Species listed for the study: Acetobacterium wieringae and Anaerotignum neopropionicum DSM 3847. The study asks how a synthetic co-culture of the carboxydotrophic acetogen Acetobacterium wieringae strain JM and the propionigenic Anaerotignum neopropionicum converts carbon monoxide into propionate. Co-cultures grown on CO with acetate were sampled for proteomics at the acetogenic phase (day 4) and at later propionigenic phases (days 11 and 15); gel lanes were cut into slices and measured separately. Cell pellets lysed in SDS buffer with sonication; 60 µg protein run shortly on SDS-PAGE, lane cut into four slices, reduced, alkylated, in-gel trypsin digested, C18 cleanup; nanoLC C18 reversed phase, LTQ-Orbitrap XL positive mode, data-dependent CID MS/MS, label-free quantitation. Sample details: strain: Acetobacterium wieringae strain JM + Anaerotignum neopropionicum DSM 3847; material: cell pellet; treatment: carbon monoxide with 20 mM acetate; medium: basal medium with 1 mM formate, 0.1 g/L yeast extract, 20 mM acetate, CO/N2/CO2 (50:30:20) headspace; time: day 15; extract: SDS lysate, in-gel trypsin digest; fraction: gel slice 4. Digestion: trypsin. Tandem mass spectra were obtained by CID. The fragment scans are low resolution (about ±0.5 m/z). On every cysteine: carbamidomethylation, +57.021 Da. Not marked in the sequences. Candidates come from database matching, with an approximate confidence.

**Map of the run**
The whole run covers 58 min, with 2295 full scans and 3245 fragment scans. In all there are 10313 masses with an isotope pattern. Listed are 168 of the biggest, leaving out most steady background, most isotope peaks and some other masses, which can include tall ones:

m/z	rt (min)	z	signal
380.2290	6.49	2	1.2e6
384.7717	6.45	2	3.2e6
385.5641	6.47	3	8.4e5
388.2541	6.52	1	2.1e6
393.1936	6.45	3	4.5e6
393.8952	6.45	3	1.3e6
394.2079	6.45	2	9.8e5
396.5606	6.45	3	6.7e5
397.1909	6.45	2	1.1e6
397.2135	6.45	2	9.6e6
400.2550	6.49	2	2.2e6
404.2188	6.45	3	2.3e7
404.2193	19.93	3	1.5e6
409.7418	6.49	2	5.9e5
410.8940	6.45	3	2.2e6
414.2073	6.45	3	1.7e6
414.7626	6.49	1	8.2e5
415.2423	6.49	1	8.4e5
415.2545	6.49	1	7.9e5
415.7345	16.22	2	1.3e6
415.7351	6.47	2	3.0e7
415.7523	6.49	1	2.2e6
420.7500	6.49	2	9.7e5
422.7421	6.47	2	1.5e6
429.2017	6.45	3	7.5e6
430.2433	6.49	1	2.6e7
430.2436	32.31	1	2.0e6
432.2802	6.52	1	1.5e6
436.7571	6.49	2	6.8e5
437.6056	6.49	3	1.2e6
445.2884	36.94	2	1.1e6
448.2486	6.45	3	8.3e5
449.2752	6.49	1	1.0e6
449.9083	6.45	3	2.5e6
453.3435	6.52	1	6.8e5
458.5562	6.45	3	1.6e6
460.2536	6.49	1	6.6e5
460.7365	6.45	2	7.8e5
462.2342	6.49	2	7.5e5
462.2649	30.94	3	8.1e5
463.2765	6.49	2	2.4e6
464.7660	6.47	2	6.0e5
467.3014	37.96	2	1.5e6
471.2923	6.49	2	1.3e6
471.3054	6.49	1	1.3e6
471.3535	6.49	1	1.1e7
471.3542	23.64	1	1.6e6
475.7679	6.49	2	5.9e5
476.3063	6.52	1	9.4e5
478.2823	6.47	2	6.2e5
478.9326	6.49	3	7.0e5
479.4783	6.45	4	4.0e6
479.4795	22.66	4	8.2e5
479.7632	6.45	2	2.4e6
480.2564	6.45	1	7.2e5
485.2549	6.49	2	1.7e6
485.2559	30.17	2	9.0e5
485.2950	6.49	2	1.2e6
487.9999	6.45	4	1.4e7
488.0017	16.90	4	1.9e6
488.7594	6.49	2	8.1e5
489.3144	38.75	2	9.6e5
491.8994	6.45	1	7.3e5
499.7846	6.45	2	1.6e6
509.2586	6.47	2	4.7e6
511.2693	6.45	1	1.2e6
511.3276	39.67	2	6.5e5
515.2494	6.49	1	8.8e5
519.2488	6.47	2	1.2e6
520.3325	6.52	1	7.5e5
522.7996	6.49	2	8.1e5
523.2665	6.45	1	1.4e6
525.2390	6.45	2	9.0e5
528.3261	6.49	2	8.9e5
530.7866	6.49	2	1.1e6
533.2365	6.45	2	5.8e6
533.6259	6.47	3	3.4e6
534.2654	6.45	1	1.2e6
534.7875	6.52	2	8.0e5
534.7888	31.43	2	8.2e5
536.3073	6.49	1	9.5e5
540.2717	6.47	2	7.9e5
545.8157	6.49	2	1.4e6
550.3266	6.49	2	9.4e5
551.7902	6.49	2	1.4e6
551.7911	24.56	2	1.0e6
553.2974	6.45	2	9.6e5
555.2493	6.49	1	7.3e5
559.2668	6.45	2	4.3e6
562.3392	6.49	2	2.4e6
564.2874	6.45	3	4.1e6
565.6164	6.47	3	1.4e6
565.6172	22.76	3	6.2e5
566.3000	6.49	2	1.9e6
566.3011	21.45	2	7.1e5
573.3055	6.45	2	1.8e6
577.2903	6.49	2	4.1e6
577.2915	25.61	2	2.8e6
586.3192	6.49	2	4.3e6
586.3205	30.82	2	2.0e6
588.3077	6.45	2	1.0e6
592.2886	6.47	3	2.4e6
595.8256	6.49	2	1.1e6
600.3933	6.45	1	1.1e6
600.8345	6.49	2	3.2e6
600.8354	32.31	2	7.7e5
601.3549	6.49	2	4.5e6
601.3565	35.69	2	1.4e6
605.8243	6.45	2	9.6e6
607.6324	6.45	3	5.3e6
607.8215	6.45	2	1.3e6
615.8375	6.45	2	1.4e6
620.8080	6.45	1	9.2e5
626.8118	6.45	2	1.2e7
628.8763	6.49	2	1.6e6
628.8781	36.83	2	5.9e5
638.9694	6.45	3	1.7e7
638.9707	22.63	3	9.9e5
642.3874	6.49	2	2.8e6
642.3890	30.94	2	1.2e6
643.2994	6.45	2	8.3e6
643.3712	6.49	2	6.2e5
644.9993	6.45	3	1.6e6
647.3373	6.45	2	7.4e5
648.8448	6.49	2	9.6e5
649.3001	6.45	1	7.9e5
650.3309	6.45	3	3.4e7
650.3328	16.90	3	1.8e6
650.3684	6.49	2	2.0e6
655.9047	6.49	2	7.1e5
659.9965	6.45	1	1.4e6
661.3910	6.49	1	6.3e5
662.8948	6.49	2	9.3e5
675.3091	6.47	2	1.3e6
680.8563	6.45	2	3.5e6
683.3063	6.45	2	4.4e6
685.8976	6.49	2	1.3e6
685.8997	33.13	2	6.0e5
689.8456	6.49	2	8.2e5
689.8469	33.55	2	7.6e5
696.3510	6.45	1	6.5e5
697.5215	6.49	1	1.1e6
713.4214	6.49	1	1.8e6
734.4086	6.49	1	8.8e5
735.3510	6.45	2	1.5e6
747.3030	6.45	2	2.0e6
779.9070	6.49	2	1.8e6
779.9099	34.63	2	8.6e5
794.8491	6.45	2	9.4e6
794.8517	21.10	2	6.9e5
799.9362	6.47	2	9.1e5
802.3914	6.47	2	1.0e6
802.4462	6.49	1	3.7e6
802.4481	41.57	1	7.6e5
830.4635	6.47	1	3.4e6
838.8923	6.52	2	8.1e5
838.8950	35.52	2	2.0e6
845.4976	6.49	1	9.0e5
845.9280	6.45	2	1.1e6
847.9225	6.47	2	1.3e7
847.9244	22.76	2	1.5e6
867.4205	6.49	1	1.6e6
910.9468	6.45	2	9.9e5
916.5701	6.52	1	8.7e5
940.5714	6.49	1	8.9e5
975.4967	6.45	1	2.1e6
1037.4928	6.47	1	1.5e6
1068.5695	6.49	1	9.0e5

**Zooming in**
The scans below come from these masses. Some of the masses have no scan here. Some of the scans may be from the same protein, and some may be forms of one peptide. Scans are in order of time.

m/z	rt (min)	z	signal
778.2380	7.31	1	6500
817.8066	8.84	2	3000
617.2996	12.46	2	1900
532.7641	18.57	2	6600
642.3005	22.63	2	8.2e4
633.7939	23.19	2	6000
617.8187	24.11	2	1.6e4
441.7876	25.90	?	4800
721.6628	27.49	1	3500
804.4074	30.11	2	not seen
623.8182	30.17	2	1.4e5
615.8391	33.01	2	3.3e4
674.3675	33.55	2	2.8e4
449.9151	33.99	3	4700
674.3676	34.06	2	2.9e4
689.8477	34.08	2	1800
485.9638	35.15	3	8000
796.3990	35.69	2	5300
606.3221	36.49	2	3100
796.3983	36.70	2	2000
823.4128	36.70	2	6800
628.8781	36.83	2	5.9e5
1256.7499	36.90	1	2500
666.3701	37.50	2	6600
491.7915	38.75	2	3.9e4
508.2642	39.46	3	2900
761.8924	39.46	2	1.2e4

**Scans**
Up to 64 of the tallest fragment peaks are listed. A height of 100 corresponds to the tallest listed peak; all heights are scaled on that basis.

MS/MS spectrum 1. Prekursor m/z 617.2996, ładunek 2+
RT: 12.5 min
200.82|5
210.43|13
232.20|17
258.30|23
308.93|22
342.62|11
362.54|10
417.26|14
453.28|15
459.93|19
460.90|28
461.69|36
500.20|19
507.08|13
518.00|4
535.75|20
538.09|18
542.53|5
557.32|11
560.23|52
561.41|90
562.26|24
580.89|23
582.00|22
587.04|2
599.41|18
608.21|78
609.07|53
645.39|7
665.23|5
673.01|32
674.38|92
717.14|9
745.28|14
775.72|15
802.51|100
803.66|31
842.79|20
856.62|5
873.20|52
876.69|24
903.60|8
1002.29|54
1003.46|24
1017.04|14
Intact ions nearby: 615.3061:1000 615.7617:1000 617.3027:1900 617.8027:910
Fragment annotation: y4 459.93; y5 561.41; y6 674.38; y7 745.28; y8 802.51; y9 873.20; y10 1002.29; b2 232.20; b6 560.23; b7 673.01; y2-17 200.82; a7 645.39; prec-18^2 608.21; y5 iso1 562.26; y8 iso1 803.66; y10 iso1 1003.46
Suggested sequence: ACEAGAITQNAK, firm

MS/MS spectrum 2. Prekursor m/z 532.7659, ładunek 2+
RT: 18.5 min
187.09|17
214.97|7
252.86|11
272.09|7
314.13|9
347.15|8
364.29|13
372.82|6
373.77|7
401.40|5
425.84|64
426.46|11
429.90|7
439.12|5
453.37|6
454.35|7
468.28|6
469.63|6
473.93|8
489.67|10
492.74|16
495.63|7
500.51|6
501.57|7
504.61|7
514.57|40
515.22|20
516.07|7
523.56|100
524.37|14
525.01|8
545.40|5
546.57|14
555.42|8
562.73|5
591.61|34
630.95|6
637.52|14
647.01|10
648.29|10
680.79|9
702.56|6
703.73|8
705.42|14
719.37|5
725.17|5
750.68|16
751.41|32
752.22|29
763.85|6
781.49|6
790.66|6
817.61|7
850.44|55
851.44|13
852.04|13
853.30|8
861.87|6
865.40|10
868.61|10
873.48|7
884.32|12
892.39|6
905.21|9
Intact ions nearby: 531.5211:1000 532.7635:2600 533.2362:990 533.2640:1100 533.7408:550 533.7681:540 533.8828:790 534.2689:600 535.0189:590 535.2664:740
Fragment annotation: y3 364.29; y5 591.61; y6 751.41; y7 850.44; y7^2 425.84; b3 314.13; y3-17 347.15; b5-18 555.42; a5 545.40; a2 or y2-17 187.09; prec-18^2 523.56; y7 iso1 851.44
Suggested sequence: TLVCVQCGK, good

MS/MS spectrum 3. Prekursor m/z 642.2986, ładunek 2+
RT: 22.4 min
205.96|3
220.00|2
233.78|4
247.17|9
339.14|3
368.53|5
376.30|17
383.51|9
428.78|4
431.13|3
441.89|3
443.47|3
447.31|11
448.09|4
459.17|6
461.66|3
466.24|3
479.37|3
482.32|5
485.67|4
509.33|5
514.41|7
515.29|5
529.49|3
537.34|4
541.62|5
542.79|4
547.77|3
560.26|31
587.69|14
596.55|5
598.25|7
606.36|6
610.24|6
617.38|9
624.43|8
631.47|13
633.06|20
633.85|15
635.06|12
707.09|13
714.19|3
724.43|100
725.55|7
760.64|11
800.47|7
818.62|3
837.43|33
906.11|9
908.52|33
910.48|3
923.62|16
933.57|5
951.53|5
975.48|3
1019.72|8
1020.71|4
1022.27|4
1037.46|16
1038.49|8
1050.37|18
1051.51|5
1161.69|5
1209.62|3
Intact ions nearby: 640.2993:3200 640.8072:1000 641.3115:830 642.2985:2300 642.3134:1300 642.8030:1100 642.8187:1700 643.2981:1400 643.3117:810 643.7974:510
Fragment annotation: y4 466.24; y7 724.43; y8 837.43; y9 908.52; y10 1037.46; b2 247.17; b3 376.30; b4 447.31; b5 560.26; b6 617.38; b9 933.57; b8-18 800.47; y7 iso1 725.55; y10 iso1 1038.49
Suggested sequence: M(+15.99)VEAIGNSDGFK, firm

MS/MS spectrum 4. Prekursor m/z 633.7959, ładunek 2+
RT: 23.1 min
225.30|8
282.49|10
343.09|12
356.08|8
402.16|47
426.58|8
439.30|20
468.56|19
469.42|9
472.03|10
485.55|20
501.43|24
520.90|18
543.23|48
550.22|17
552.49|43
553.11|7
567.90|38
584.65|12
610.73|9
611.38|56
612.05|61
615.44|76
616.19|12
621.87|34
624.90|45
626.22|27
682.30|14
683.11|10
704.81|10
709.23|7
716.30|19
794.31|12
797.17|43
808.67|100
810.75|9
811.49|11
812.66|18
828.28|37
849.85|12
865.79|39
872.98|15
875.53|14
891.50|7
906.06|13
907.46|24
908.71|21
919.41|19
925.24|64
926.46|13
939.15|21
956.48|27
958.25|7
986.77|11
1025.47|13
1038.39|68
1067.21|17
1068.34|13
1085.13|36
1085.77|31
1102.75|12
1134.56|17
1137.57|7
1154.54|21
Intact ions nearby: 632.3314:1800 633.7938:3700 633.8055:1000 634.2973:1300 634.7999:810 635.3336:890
Fragment annotation: y3 439.30; y5 682.30; y6 797.17; y7 925.24; y8 1038.39; b7 828.28; b8 956.48; b9^2 543.23; y4-18 550.22; prec-18^2 624.90
Suggested sequence: IDLQDNEKEY, firm

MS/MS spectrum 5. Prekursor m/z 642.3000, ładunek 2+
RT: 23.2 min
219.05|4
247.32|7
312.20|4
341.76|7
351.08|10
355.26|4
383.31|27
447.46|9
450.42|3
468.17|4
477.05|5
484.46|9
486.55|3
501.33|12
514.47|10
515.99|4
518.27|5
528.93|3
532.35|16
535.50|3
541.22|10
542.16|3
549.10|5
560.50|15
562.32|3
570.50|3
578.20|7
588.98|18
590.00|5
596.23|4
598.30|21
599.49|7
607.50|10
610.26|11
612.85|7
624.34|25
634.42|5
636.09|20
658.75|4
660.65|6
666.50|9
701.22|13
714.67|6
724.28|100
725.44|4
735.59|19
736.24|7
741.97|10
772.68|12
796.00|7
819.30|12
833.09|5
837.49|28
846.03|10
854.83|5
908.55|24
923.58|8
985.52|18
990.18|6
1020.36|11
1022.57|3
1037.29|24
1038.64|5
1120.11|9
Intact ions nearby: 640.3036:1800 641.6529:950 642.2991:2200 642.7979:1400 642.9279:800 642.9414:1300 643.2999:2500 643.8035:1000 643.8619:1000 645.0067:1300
The same precursor as scan 3. The peaks in common include scan 3's b2, y7, y8, y9 and y10.
Fragment annotation: y3 351.08; y7 724.28; y8 837.49; y9 908.55; y10 1037.29; b2 247.32; a2 219.05; a5 532.35; y7 iso1 725.44
Suggested sequence: M(+15.99)VEAIGNSDGFK, firm

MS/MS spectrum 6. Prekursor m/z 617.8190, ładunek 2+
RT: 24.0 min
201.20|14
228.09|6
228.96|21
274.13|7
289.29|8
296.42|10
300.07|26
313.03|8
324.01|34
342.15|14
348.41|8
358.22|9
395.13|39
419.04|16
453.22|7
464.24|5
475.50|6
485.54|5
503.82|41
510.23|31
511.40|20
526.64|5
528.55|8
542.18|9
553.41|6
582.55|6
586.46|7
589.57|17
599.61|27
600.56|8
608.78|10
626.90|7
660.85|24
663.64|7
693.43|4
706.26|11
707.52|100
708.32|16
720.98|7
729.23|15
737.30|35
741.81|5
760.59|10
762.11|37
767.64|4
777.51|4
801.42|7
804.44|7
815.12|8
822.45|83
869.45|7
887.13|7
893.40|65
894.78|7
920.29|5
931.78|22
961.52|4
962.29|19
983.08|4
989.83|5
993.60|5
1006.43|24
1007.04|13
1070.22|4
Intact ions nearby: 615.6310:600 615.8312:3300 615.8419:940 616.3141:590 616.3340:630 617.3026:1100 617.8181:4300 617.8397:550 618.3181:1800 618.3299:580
Fragment annotation: y6 707.52; y7 822.45; y8 893.40; y9 1006.43; y9^2 503.82; y10^2 553.41; b2 228.96; b3 342.15; y7-18 804.44; b3-18 324.01; b4-18 395.13; b5-18 510.23; b7-18 706.26; b8-18 869.45; a2 201.20; prec-18^2 608.78
Suggested sequence: EVLADPVYNSK, firm

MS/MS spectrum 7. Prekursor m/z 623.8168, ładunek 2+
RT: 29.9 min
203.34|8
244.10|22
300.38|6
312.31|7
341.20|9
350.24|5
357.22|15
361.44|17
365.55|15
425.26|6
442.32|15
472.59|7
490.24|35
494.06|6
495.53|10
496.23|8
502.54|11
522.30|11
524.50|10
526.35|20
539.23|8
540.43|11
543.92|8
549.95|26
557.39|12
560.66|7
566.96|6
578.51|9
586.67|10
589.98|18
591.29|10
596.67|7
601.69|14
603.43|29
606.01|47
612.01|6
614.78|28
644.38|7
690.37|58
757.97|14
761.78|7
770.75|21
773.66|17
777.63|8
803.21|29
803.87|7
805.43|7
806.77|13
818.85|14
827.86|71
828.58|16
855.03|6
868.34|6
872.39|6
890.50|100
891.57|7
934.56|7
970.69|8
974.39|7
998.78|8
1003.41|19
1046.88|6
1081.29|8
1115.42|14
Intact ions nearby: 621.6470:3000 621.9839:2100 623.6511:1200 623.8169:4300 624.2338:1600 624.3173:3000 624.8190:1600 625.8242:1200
Fragment annotation: y4 490.24; y5 603.43; y6 690.37; y8 890.50; y9^2 502.54; y10^2 566.96; b2 244.10; b3 357.22; b5 557.39; b6 644.38; y8-18 872.39; b5-18 539.23; prec-18^2 614.78; y8 iso1 891.57
Suggested sequence: NEISLSLEEGR, firm

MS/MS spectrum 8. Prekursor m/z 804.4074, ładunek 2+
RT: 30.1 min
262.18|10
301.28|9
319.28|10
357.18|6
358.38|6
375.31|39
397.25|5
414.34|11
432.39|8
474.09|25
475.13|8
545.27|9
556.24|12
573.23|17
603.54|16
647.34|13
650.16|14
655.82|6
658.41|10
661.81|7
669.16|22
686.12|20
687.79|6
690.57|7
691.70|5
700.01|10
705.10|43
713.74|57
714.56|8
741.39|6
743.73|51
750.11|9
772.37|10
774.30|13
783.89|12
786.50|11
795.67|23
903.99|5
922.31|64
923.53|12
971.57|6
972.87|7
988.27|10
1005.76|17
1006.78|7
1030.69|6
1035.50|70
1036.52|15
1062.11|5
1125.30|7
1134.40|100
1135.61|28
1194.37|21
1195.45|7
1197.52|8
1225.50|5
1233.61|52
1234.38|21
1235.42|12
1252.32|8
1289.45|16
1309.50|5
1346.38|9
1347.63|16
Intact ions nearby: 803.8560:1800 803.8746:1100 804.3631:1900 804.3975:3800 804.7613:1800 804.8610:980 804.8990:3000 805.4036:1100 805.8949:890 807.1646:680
Fragment annotation: y3 319.28; y4 432.39; y8 750.11; y10 922.31; y11 1035.50; y12 1134.40; y13 1233.61; b3 375.31; b4 474.09; b5 573.23; b6 686.12; b13 1289.45; b3-18 357.18; b5-17 556.24; b6-17 669.16; b9-17 988.27; a5 545.27; a6 658.41; y2 or b2 262.18; b14 or y14 1346.38; prec-18^2 795.67; b4 iso1 475.13; y11 iso1 1036.52
Suggested sequence: M(+15.99)NIVVLDGM(+15.99)GGGIGSR, good

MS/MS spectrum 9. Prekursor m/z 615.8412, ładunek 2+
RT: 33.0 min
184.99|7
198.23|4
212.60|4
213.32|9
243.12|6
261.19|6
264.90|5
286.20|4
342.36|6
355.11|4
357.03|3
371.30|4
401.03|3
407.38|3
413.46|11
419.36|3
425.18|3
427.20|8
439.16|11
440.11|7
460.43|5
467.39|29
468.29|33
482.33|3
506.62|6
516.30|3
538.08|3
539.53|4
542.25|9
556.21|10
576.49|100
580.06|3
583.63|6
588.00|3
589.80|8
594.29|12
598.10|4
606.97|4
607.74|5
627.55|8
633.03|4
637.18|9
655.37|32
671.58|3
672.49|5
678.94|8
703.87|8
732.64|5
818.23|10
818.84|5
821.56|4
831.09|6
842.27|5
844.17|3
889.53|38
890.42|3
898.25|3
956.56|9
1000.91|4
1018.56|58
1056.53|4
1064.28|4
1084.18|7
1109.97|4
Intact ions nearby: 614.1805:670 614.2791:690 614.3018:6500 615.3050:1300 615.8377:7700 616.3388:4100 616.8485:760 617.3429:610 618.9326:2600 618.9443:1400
Fragment annotation: y5 576.49; y7 818.23; y8 889.53; y9 1018.56; b2 213.32; b3 342.36; b4 413.46; b5 542.25; b6 655.37; b9 956.56; y6-17 672.49; a6 627.55; y8 iso1 890.42
Suggested sequence: IVEAELPGFQK, firm

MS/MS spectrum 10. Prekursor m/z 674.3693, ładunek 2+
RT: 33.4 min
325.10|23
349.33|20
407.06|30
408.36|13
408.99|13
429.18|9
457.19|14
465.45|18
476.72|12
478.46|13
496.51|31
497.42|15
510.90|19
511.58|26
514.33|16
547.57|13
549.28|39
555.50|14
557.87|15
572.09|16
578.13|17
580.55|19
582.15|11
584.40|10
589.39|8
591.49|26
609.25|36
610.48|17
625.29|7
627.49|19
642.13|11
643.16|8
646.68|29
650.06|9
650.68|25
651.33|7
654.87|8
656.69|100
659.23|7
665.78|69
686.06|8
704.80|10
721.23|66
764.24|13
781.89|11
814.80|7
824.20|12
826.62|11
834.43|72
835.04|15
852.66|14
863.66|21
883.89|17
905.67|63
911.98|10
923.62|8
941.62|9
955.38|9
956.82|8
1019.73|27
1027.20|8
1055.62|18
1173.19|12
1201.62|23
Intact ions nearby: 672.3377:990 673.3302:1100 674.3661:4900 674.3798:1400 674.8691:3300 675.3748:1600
Fragment annotation: y3 407.06; y4 478.46; y5 549.28; y7 721.23; y8 834.43; y9 905.67; y10 1019.73; y12^2 589.39; b6 514.33; b7 627.49; b11 941.62; b13 1201.62; b7-18 609.25; b11-18 923.62; prec-18^2 665.78
Suggested sequence: GLGTNALATAAM(+15.99)LK, firm

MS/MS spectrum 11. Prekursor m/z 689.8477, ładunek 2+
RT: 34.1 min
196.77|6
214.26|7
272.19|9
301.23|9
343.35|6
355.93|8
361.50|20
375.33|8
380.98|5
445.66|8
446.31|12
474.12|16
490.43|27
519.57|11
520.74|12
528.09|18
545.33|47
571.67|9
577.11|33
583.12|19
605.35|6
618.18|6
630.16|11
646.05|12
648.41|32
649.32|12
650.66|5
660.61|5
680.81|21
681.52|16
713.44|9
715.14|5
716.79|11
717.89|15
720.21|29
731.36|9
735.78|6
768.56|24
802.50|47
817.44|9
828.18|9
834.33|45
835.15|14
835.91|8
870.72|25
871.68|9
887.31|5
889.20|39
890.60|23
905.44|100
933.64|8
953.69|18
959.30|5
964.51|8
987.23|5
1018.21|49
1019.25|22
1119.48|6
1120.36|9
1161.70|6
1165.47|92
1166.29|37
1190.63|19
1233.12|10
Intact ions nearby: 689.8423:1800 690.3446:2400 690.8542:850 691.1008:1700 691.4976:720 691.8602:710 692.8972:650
Fragment annotation: y3 375.33; y4 490.43; y5 577.11; y6 648.41; y8 834.33; y9 905.44; y10 1018.21; y11 1165.47; b2 214.26; b4 474.12; b5 545.33; b7 731.36; b8 802.50; b9 889.20; b11 1119.48; y8-17 817.44; y9-18 887.31; b3-18 343.35; b5-17 528.09; b7-18 713.44; b10-17 987.23; a4 446.31; prec-18^2 680.81; y6 iso1 649.32; y8 iso1 835.15; y10 iso1 1019.25; y11 iso1 1166.29
Suggested sequence: NVFLADAASDDIK, firm

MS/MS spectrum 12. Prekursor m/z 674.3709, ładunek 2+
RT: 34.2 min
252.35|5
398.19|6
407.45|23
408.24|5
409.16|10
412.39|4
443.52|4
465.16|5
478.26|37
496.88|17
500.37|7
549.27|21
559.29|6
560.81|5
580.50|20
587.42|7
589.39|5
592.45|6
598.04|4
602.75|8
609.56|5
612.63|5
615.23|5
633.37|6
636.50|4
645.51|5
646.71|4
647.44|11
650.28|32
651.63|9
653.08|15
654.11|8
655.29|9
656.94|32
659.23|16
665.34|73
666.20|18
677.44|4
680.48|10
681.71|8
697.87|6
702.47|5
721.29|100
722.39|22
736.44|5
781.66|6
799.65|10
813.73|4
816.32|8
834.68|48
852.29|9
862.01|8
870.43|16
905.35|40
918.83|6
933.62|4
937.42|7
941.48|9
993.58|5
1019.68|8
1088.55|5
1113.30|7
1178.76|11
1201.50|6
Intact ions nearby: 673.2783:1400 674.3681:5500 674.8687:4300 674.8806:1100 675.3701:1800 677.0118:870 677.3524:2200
Same precursor as scan 10. Shared peaks include scan 10's y3, y4, y5, y7, y8, y9, y10 and y12^2.
Fragment annotation: y3 407.45; y4 478.26; y5 549.27; y6 650.28; y7 721.29; y8 834.68; y9 905.35; y10 1019.68; y11^2 560.81; y12^2 589.39; b9 799.65; b10 870.43; b11 941.48; b12 1088.55; b13 1201.50; y6-17 633.37; y8-18 816.32; y12-18^2 580.50; b8-18 680.48; b10-18 852.29; prec-18^2 665.34; y7 iso1 722.39
Suggested sequence: GLGTNALATAAM(+15.99)LK, firm

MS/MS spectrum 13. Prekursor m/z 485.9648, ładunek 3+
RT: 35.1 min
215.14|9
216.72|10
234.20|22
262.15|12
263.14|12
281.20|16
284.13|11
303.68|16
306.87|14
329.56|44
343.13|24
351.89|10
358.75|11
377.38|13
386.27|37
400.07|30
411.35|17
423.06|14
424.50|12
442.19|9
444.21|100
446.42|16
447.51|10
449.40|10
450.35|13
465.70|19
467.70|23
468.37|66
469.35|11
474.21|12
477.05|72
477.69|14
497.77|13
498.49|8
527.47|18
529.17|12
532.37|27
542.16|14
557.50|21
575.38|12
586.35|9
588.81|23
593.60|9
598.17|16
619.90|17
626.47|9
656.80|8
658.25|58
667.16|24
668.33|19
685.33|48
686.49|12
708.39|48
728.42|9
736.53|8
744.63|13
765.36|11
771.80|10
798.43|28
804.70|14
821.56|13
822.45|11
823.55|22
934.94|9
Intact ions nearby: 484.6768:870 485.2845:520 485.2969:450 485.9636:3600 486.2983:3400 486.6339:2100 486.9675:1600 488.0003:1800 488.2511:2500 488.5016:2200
Fragment annotation: y3 343.13; y4 444.21; y6 658.25; y6^2 329.56; y7^2 386.27; b5 529.17; b6 586.35; b7 685.33; b8 798.43; b9^2 450.35; b7 iso1 686.49
Suggested sequence: AKLTDGVLTITVPK, good

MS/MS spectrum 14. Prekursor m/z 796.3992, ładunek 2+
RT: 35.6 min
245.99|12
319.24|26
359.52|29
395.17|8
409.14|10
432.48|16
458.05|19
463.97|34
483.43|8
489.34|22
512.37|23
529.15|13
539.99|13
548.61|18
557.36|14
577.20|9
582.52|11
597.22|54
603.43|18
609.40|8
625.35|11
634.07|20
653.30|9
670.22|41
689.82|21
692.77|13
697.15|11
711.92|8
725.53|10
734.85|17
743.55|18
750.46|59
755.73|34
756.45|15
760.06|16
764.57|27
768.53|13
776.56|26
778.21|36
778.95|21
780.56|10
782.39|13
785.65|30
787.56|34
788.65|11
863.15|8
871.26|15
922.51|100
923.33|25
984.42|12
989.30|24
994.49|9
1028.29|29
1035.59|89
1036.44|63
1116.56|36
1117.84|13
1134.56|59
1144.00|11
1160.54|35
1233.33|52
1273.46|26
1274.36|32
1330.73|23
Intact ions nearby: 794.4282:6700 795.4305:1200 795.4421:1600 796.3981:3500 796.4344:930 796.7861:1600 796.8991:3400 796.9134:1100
Against scan 8, the neutral mass is about 16.02 Da lighter. The peaks in common include that scan's y3, y4, y8, y10, y11 and y12. Shifted by that mass: that scan's b5 to 557.36, b6 to 670.22.
Fragment annotation: y3 319.24; y4 432.48; y5 489.34; y7 603.43; y8 750.46; y10 922.51; y11 1035.59; y12 1134.56; b2 245.99; b5 557.36; b6 670.22; b7 785.65; b12 1160.54; b14 1330.73; y9-18^2 395.17; b6-17 653.30; b7-17 768.53; prec-18^2 787.56; y10 iso1 923.33; y11 iso1 1036.44
Suggested sequence: MNIVVLDGM(+15.99)GGGIGSR, firm

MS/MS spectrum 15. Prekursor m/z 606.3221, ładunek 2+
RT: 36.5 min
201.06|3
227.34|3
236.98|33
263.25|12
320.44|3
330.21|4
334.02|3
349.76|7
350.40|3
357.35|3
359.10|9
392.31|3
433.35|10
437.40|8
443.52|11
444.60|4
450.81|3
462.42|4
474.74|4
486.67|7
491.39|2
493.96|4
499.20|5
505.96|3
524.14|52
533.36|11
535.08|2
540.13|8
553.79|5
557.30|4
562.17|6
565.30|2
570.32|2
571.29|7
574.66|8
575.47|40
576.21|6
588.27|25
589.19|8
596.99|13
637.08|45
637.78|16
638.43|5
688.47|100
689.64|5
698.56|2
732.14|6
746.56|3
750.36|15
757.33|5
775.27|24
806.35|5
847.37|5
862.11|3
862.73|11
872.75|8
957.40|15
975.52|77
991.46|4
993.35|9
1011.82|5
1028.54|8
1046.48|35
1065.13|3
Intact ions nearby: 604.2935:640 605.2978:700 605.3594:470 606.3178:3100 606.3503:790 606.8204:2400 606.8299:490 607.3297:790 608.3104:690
Fragment annotation: y2 236.98; y4 437.40; y5 524.14; y6 637.08; y7 750.36; b5 575.47; b6 688.47; b7 775.27; b9 975.52; b10 1046.48; b5-18 557.30; b7-18 757.33; b9-18 957.40; b10-18 1028.54; b6 iso1 689.64
Suggested sequence: KADFIISSIAM(+15.99), firm

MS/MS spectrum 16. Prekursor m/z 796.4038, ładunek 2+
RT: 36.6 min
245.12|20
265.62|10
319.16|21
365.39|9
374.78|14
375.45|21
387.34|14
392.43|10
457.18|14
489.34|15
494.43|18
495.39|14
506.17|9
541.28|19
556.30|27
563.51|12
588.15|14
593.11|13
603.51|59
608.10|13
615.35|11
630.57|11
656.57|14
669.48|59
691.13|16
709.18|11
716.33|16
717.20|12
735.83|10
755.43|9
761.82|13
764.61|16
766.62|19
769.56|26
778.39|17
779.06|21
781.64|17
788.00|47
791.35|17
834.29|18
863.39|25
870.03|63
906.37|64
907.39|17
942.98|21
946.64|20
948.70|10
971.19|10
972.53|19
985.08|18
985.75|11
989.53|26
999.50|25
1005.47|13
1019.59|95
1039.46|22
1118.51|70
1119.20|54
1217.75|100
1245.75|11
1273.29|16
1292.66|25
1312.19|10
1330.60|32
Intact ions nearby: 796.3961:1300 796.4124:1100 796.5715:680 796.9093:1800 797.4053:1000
Same precursor as scan 14. A modification may sit on another residue here, which would move the fragments between the two sites. The peaks in common include that scan's y3, y5 and y7.
Fragment annotation: y3 319.16; y5 489.34; y7 603.51; y9 791.35; y10 906.37; y11 1019.59; y12 1118.51; y13 1217.75; b9 989.53; y8-18 716.33; b4-17 457.18; b5-17 556.30; b6-17 669.48; b9-17 972.53; b2-17 or y2-17 245.12; y14 or b14 1330.60; y10 iso1 907.39
Suggested sequence: M(+15.99)NIVVLDGMGGGIGSR, firm

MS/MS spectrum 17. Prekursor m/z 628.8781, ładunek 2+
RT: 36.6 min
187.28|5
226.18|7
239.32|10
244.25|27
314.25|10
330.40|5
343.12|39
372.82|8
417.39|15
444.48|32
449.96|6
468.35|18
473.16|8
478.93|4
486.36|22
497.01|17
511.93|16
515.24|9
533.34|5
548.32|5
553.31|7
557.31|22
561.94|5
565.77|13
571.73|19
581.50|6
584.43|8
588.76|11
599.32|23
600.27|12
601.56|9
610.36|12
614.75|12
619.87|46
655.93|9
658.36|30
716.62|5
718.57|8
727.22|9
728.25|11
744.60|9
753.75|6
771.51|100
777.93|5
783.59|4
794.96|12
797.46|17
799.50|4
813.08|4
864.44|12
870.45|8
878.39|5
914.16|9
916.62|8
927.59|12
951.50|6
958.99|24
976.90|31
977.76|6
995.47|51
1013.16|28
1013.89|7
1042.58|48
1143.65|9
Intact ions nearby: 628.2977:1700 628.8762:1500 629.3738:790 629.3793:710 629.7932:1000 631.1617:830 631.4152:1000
Relative to scan 13, the neutral mass is about 199.13 Da lighter. Shared peaks include that scan's y3 and y6. Shifted by that mass: that scan's b7 to 486.36 (b5 here), b8 to 599.32 (b6 here).
Fragment annotation: y2 244.25; y3 343.12; y5 557.31; y6 658.36; y7 771.51; y8 870.45; y9 927.59; y10 1042.58; y11 1143.65; b5 486.36; b6 599.32; y2-18 226.18; b5-18 468.35; b10-18 995.47; prec-18^2 619.87; b6 iso1 600.27
Suggested sequence: LTDGVLTITVPK, firm

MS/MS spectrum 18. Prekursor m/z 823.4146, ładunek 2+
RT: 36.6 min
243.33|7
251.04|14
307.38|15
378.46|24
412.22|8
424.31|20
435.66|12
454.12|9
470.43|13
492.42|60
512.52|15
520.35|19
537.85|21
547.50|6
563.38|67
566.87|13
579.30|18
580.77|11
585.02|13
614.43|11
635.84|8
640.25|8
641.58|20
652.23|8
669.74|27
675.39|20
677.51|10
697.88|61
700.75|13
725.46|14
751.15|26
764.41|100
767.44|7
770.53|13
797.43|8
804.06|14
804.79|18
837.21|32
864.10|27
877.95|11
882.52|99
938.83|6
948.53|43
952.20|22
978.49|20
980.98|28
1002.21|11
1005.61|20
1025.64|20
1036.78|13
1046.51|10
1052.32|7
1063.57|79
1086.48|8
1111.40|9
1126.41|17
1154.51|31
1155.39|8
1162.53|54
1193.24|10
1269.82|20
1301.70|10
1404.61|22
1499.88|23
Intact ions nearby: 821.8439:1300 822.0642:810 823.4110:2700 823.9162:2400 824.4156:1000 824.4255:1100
Fragment annotation: y2 307.38; y3 378.46; y5 492.42; y6 563.38; y7 677.51; y8 764.41; y10 948.53; y11 1063.57; y12 1162.53; y14 1404.61; b9 882.52; b12 1154.51; b16 1499.88; y11-17 1046.51; b12 iso1 1155.39
Suggested sequence: LAGELVDALSNAGGACK, firm

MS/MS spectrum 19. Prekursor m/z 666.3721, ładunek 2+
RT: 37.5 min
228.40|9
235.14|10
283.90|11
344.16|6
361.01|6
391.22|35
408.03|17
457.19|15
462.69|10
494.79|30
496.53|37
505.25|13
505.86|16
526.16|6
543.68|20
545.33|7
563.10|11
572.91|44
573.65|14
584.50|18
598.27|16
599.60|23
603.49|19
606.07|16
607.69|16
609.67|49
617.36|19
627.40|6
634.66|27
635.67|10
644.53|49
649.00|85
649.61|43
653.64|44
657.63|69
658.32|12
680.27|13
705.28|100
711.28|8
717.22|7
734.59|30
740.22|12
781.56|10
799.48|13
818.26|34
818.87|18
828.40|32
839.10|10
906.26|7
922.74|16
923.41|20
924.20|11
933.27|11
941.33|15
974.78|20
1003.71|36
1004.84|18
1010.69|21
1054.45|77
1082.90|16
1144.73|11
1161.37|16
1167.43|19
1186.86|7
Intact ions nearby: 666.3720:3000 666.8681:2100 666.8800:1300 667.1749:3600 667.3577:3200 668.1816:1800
Compared with scan 10, this peptide measures about 15.99 Da lighter. Shared peaks include scan 10's b7 and b11. Shifted by that mass: scan 10's y3 to 391.22, y7 to 705.28, y8 to 818.26, y10 to 1003.71.
Fragment annotation: y3 391.22; y7 705.28; y8 818.26; y10 1003.71; y12 1161.37; b7 627.40; b9 799.48; b11 941.33; y6-17 617.36; y7-18^2 344.16; b8-18 680.27; b11-18 923.41; b12-18 1054.45; prec-18^2 657.63; y10 iso1 1004.84
Suggested sequence: GLGTNALATAAMLK, firm

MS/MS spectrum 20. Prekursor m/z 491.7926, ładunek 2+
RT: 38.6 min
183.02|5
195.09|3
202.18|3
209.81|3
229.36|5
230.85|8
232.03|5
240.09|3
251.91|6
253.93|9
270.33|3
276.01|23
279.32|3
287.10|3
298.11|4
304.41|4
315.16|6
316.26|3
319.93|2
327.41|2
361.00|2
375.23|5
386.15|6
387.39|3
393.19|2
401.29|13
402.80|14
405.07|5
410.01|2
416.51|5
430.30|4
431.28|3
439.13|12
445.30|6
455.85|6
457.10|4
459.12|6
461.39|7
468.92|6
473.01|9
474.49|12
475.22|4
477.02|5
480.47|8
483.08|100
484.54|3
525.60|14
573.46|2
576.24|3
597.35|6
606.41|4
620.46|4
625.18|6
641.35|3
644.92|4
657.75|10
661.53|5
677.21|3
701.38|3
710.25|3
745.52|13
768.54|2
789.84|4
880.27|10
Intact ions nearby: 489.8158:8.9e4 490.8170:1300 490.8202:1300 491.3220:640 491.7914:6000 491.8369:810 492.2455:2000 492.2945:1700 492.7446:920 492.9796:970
Fragment annotation: none made
Suggested sequence: no confident match

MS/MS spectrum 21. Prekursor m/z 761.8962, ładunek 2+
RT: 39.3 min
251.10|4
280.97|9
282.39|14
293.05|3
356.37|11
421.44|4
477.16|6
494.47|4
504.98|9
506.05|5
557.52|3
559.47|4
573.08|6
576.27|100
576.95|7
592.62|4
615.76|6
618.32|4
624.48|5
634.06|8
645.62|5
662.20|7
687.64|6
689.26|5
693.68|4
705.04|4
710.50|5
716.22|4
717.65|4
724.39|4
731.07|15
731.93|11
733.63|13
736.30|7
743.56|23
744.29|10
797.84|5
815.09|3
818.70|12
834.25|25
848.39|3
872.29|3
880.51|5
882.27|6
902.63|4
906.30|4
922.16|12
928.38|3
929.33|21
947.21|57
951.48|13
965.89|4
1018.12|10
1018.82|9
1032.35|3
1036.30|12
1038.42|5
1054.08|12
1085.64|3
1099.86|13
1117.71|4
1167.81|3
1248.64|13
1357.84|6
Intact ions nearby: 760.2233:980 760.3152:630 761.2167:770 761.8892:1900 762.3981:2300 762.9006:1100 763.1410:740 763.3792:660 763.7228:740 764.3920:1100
Relative to scan 9, the neutral mass is about 292.11 Da heavier. Shared peaks include that scan's y5 and y9. Moved by the same mass: scan 9's b2 to 504.98 (b4 here), b3 to 634.06 (b5 here), b5 to 834.25 (b7 here), b6 to 947.21 (b8 here), b9 to 1248.64 (b11 here).
Fragment annotation: y5 576.27; y6 689.26; y9 1018.12; y11^2 615.76; b2 293.05; b4 504.98; b5 634.06; b6 705.04; b7 834.25; b8 947.21; b11 1248.64; y8-17 872.29; b8-18 929.33; a4 477.16
Suggested sequence: EYIVEAELPGFQK, good

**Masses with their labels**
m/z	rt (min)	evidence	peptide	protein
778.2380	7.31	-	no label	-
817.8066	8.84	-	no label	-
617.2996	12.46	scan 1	ACEAGAITQNAK	dmsB
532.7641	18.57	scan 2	TLVCVQCGK	dmsB
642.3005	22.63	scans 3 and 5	M(+15.99)VEAIGNSDGFK	DUF3842 family protein (A0A1F2PF92)
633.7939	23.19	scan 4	IDLQDNEKEY	Hsp20/alpha crystallin family protein (A0ABY6HIH9)
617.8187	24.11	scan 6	EVLADPVYNSK	rpsG
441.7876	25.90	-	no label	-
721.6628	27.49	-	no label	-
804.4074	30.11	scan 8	M(+15.99)NIVVLDGM(+15.99)GGGIGSR	DUF3842 family protein (A0A1F2PF92)
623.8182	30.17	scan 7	NEISLSLEEGR	Hsp20/alpha crystallin family protein (A0ABY6HIH9)
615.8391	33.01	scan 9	IVEAELPGFQK	Hsp20/alpha crystallin family protein (A0ABY6HIH9)
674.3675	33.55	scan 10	GLGTNALATAAM(+15.99)LK	DUF3842 family protein (A0A1F2PF92)
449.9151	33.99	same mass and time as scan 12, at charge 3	GLGTNALATAAM(+15.99)LK	DUF3842 family protein (A0A1F2PF92)
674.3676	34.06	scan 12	GLGTNALATAAM(+15.99)LK	DUF3842 family protein (A0A1F2PF92)
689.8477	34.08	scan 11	NVFLADAASDDIK	Hsp20/alpha crystallin family protein (A0ABY6HIH9)
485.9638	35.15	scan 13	AKLTDGVLTITVPK	Hsp20/alpha crystallin family protein (A0ABY6HIH9)
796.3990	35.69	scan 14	MNIVVLDGM(+15.99)GGGIGSR	DUF3842 family protein (A0A1F2PF92)
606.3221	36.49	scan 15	KADFIISSIAM(+15.99)	DUF3842 family protein (A0A1F2PF92)
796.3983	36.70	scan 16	M(+15.99)NIVVLDGMGGGIGSR	DUF3842 family protein (A0A1F2PF92)
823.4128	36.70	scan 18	LAGELVDALSNAGGACK	rpsG
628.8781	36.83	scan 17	LTDGVLTITVPK	Hsp20/alpha crystallin family protein (A0ABY6HIH9)
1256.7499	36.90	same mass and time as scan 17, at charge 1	LTDGVLTITVPK	Hsp20/alpha crystallin family protein (A0ABY6HIH9)
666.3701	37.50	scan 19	GLGTNALATAAMLK	DUF3842 family protein (A0A1F2PF92)
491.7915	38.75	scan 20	probably a PEG-type polymer or detergent, in a series 44.026 Da apart in neutral mass	-
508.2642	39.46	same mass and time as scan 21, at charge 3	EYIVEAELPGFQK	Hsp20/alpha crystallin family protein (A0ABY6HIH9)
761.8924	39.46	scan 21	EYIVEAELPGFQK	Hsp20/alpha crystallin family protein (A0ABY6HIH9)

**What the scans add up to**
- Scans 1 and 2: 2 peptides of 4Fe-4S binding protein (dmsB, A0A1F2PF39, Acetobacterium wieringae). These scans cover residues 49-57 and 61-72 of its 129 residues.
- Scans 3, 5, 8, 10, 12, 14, 15, 16 and 19: 4 peptides of DUF3842 family protein (ACWI_32130, A0A1F2PF92, Acetobacterium wieringae). These scans cover residues 1-16, 33-46, 65-75 and 89-100 of its 140 residues.
- Scans 4, 7, 9, 11, 13, 17 and 21: 7 peptides of Hsp20/alpha crystallin family protein (LNN31_06690, A0ABY6HIH9, Acetobacterium wieringae). These scans cover residues 48-79 and 110-136 of its 149 residues.
- Scans 6 and 18: 2 peptides of Small ribosomal subunit protein uS7 (rpsG, A0A136WDP5, Anaerotignum neopropionicum). These scans cover residues 11-21 and 120-136 of its 156 residues.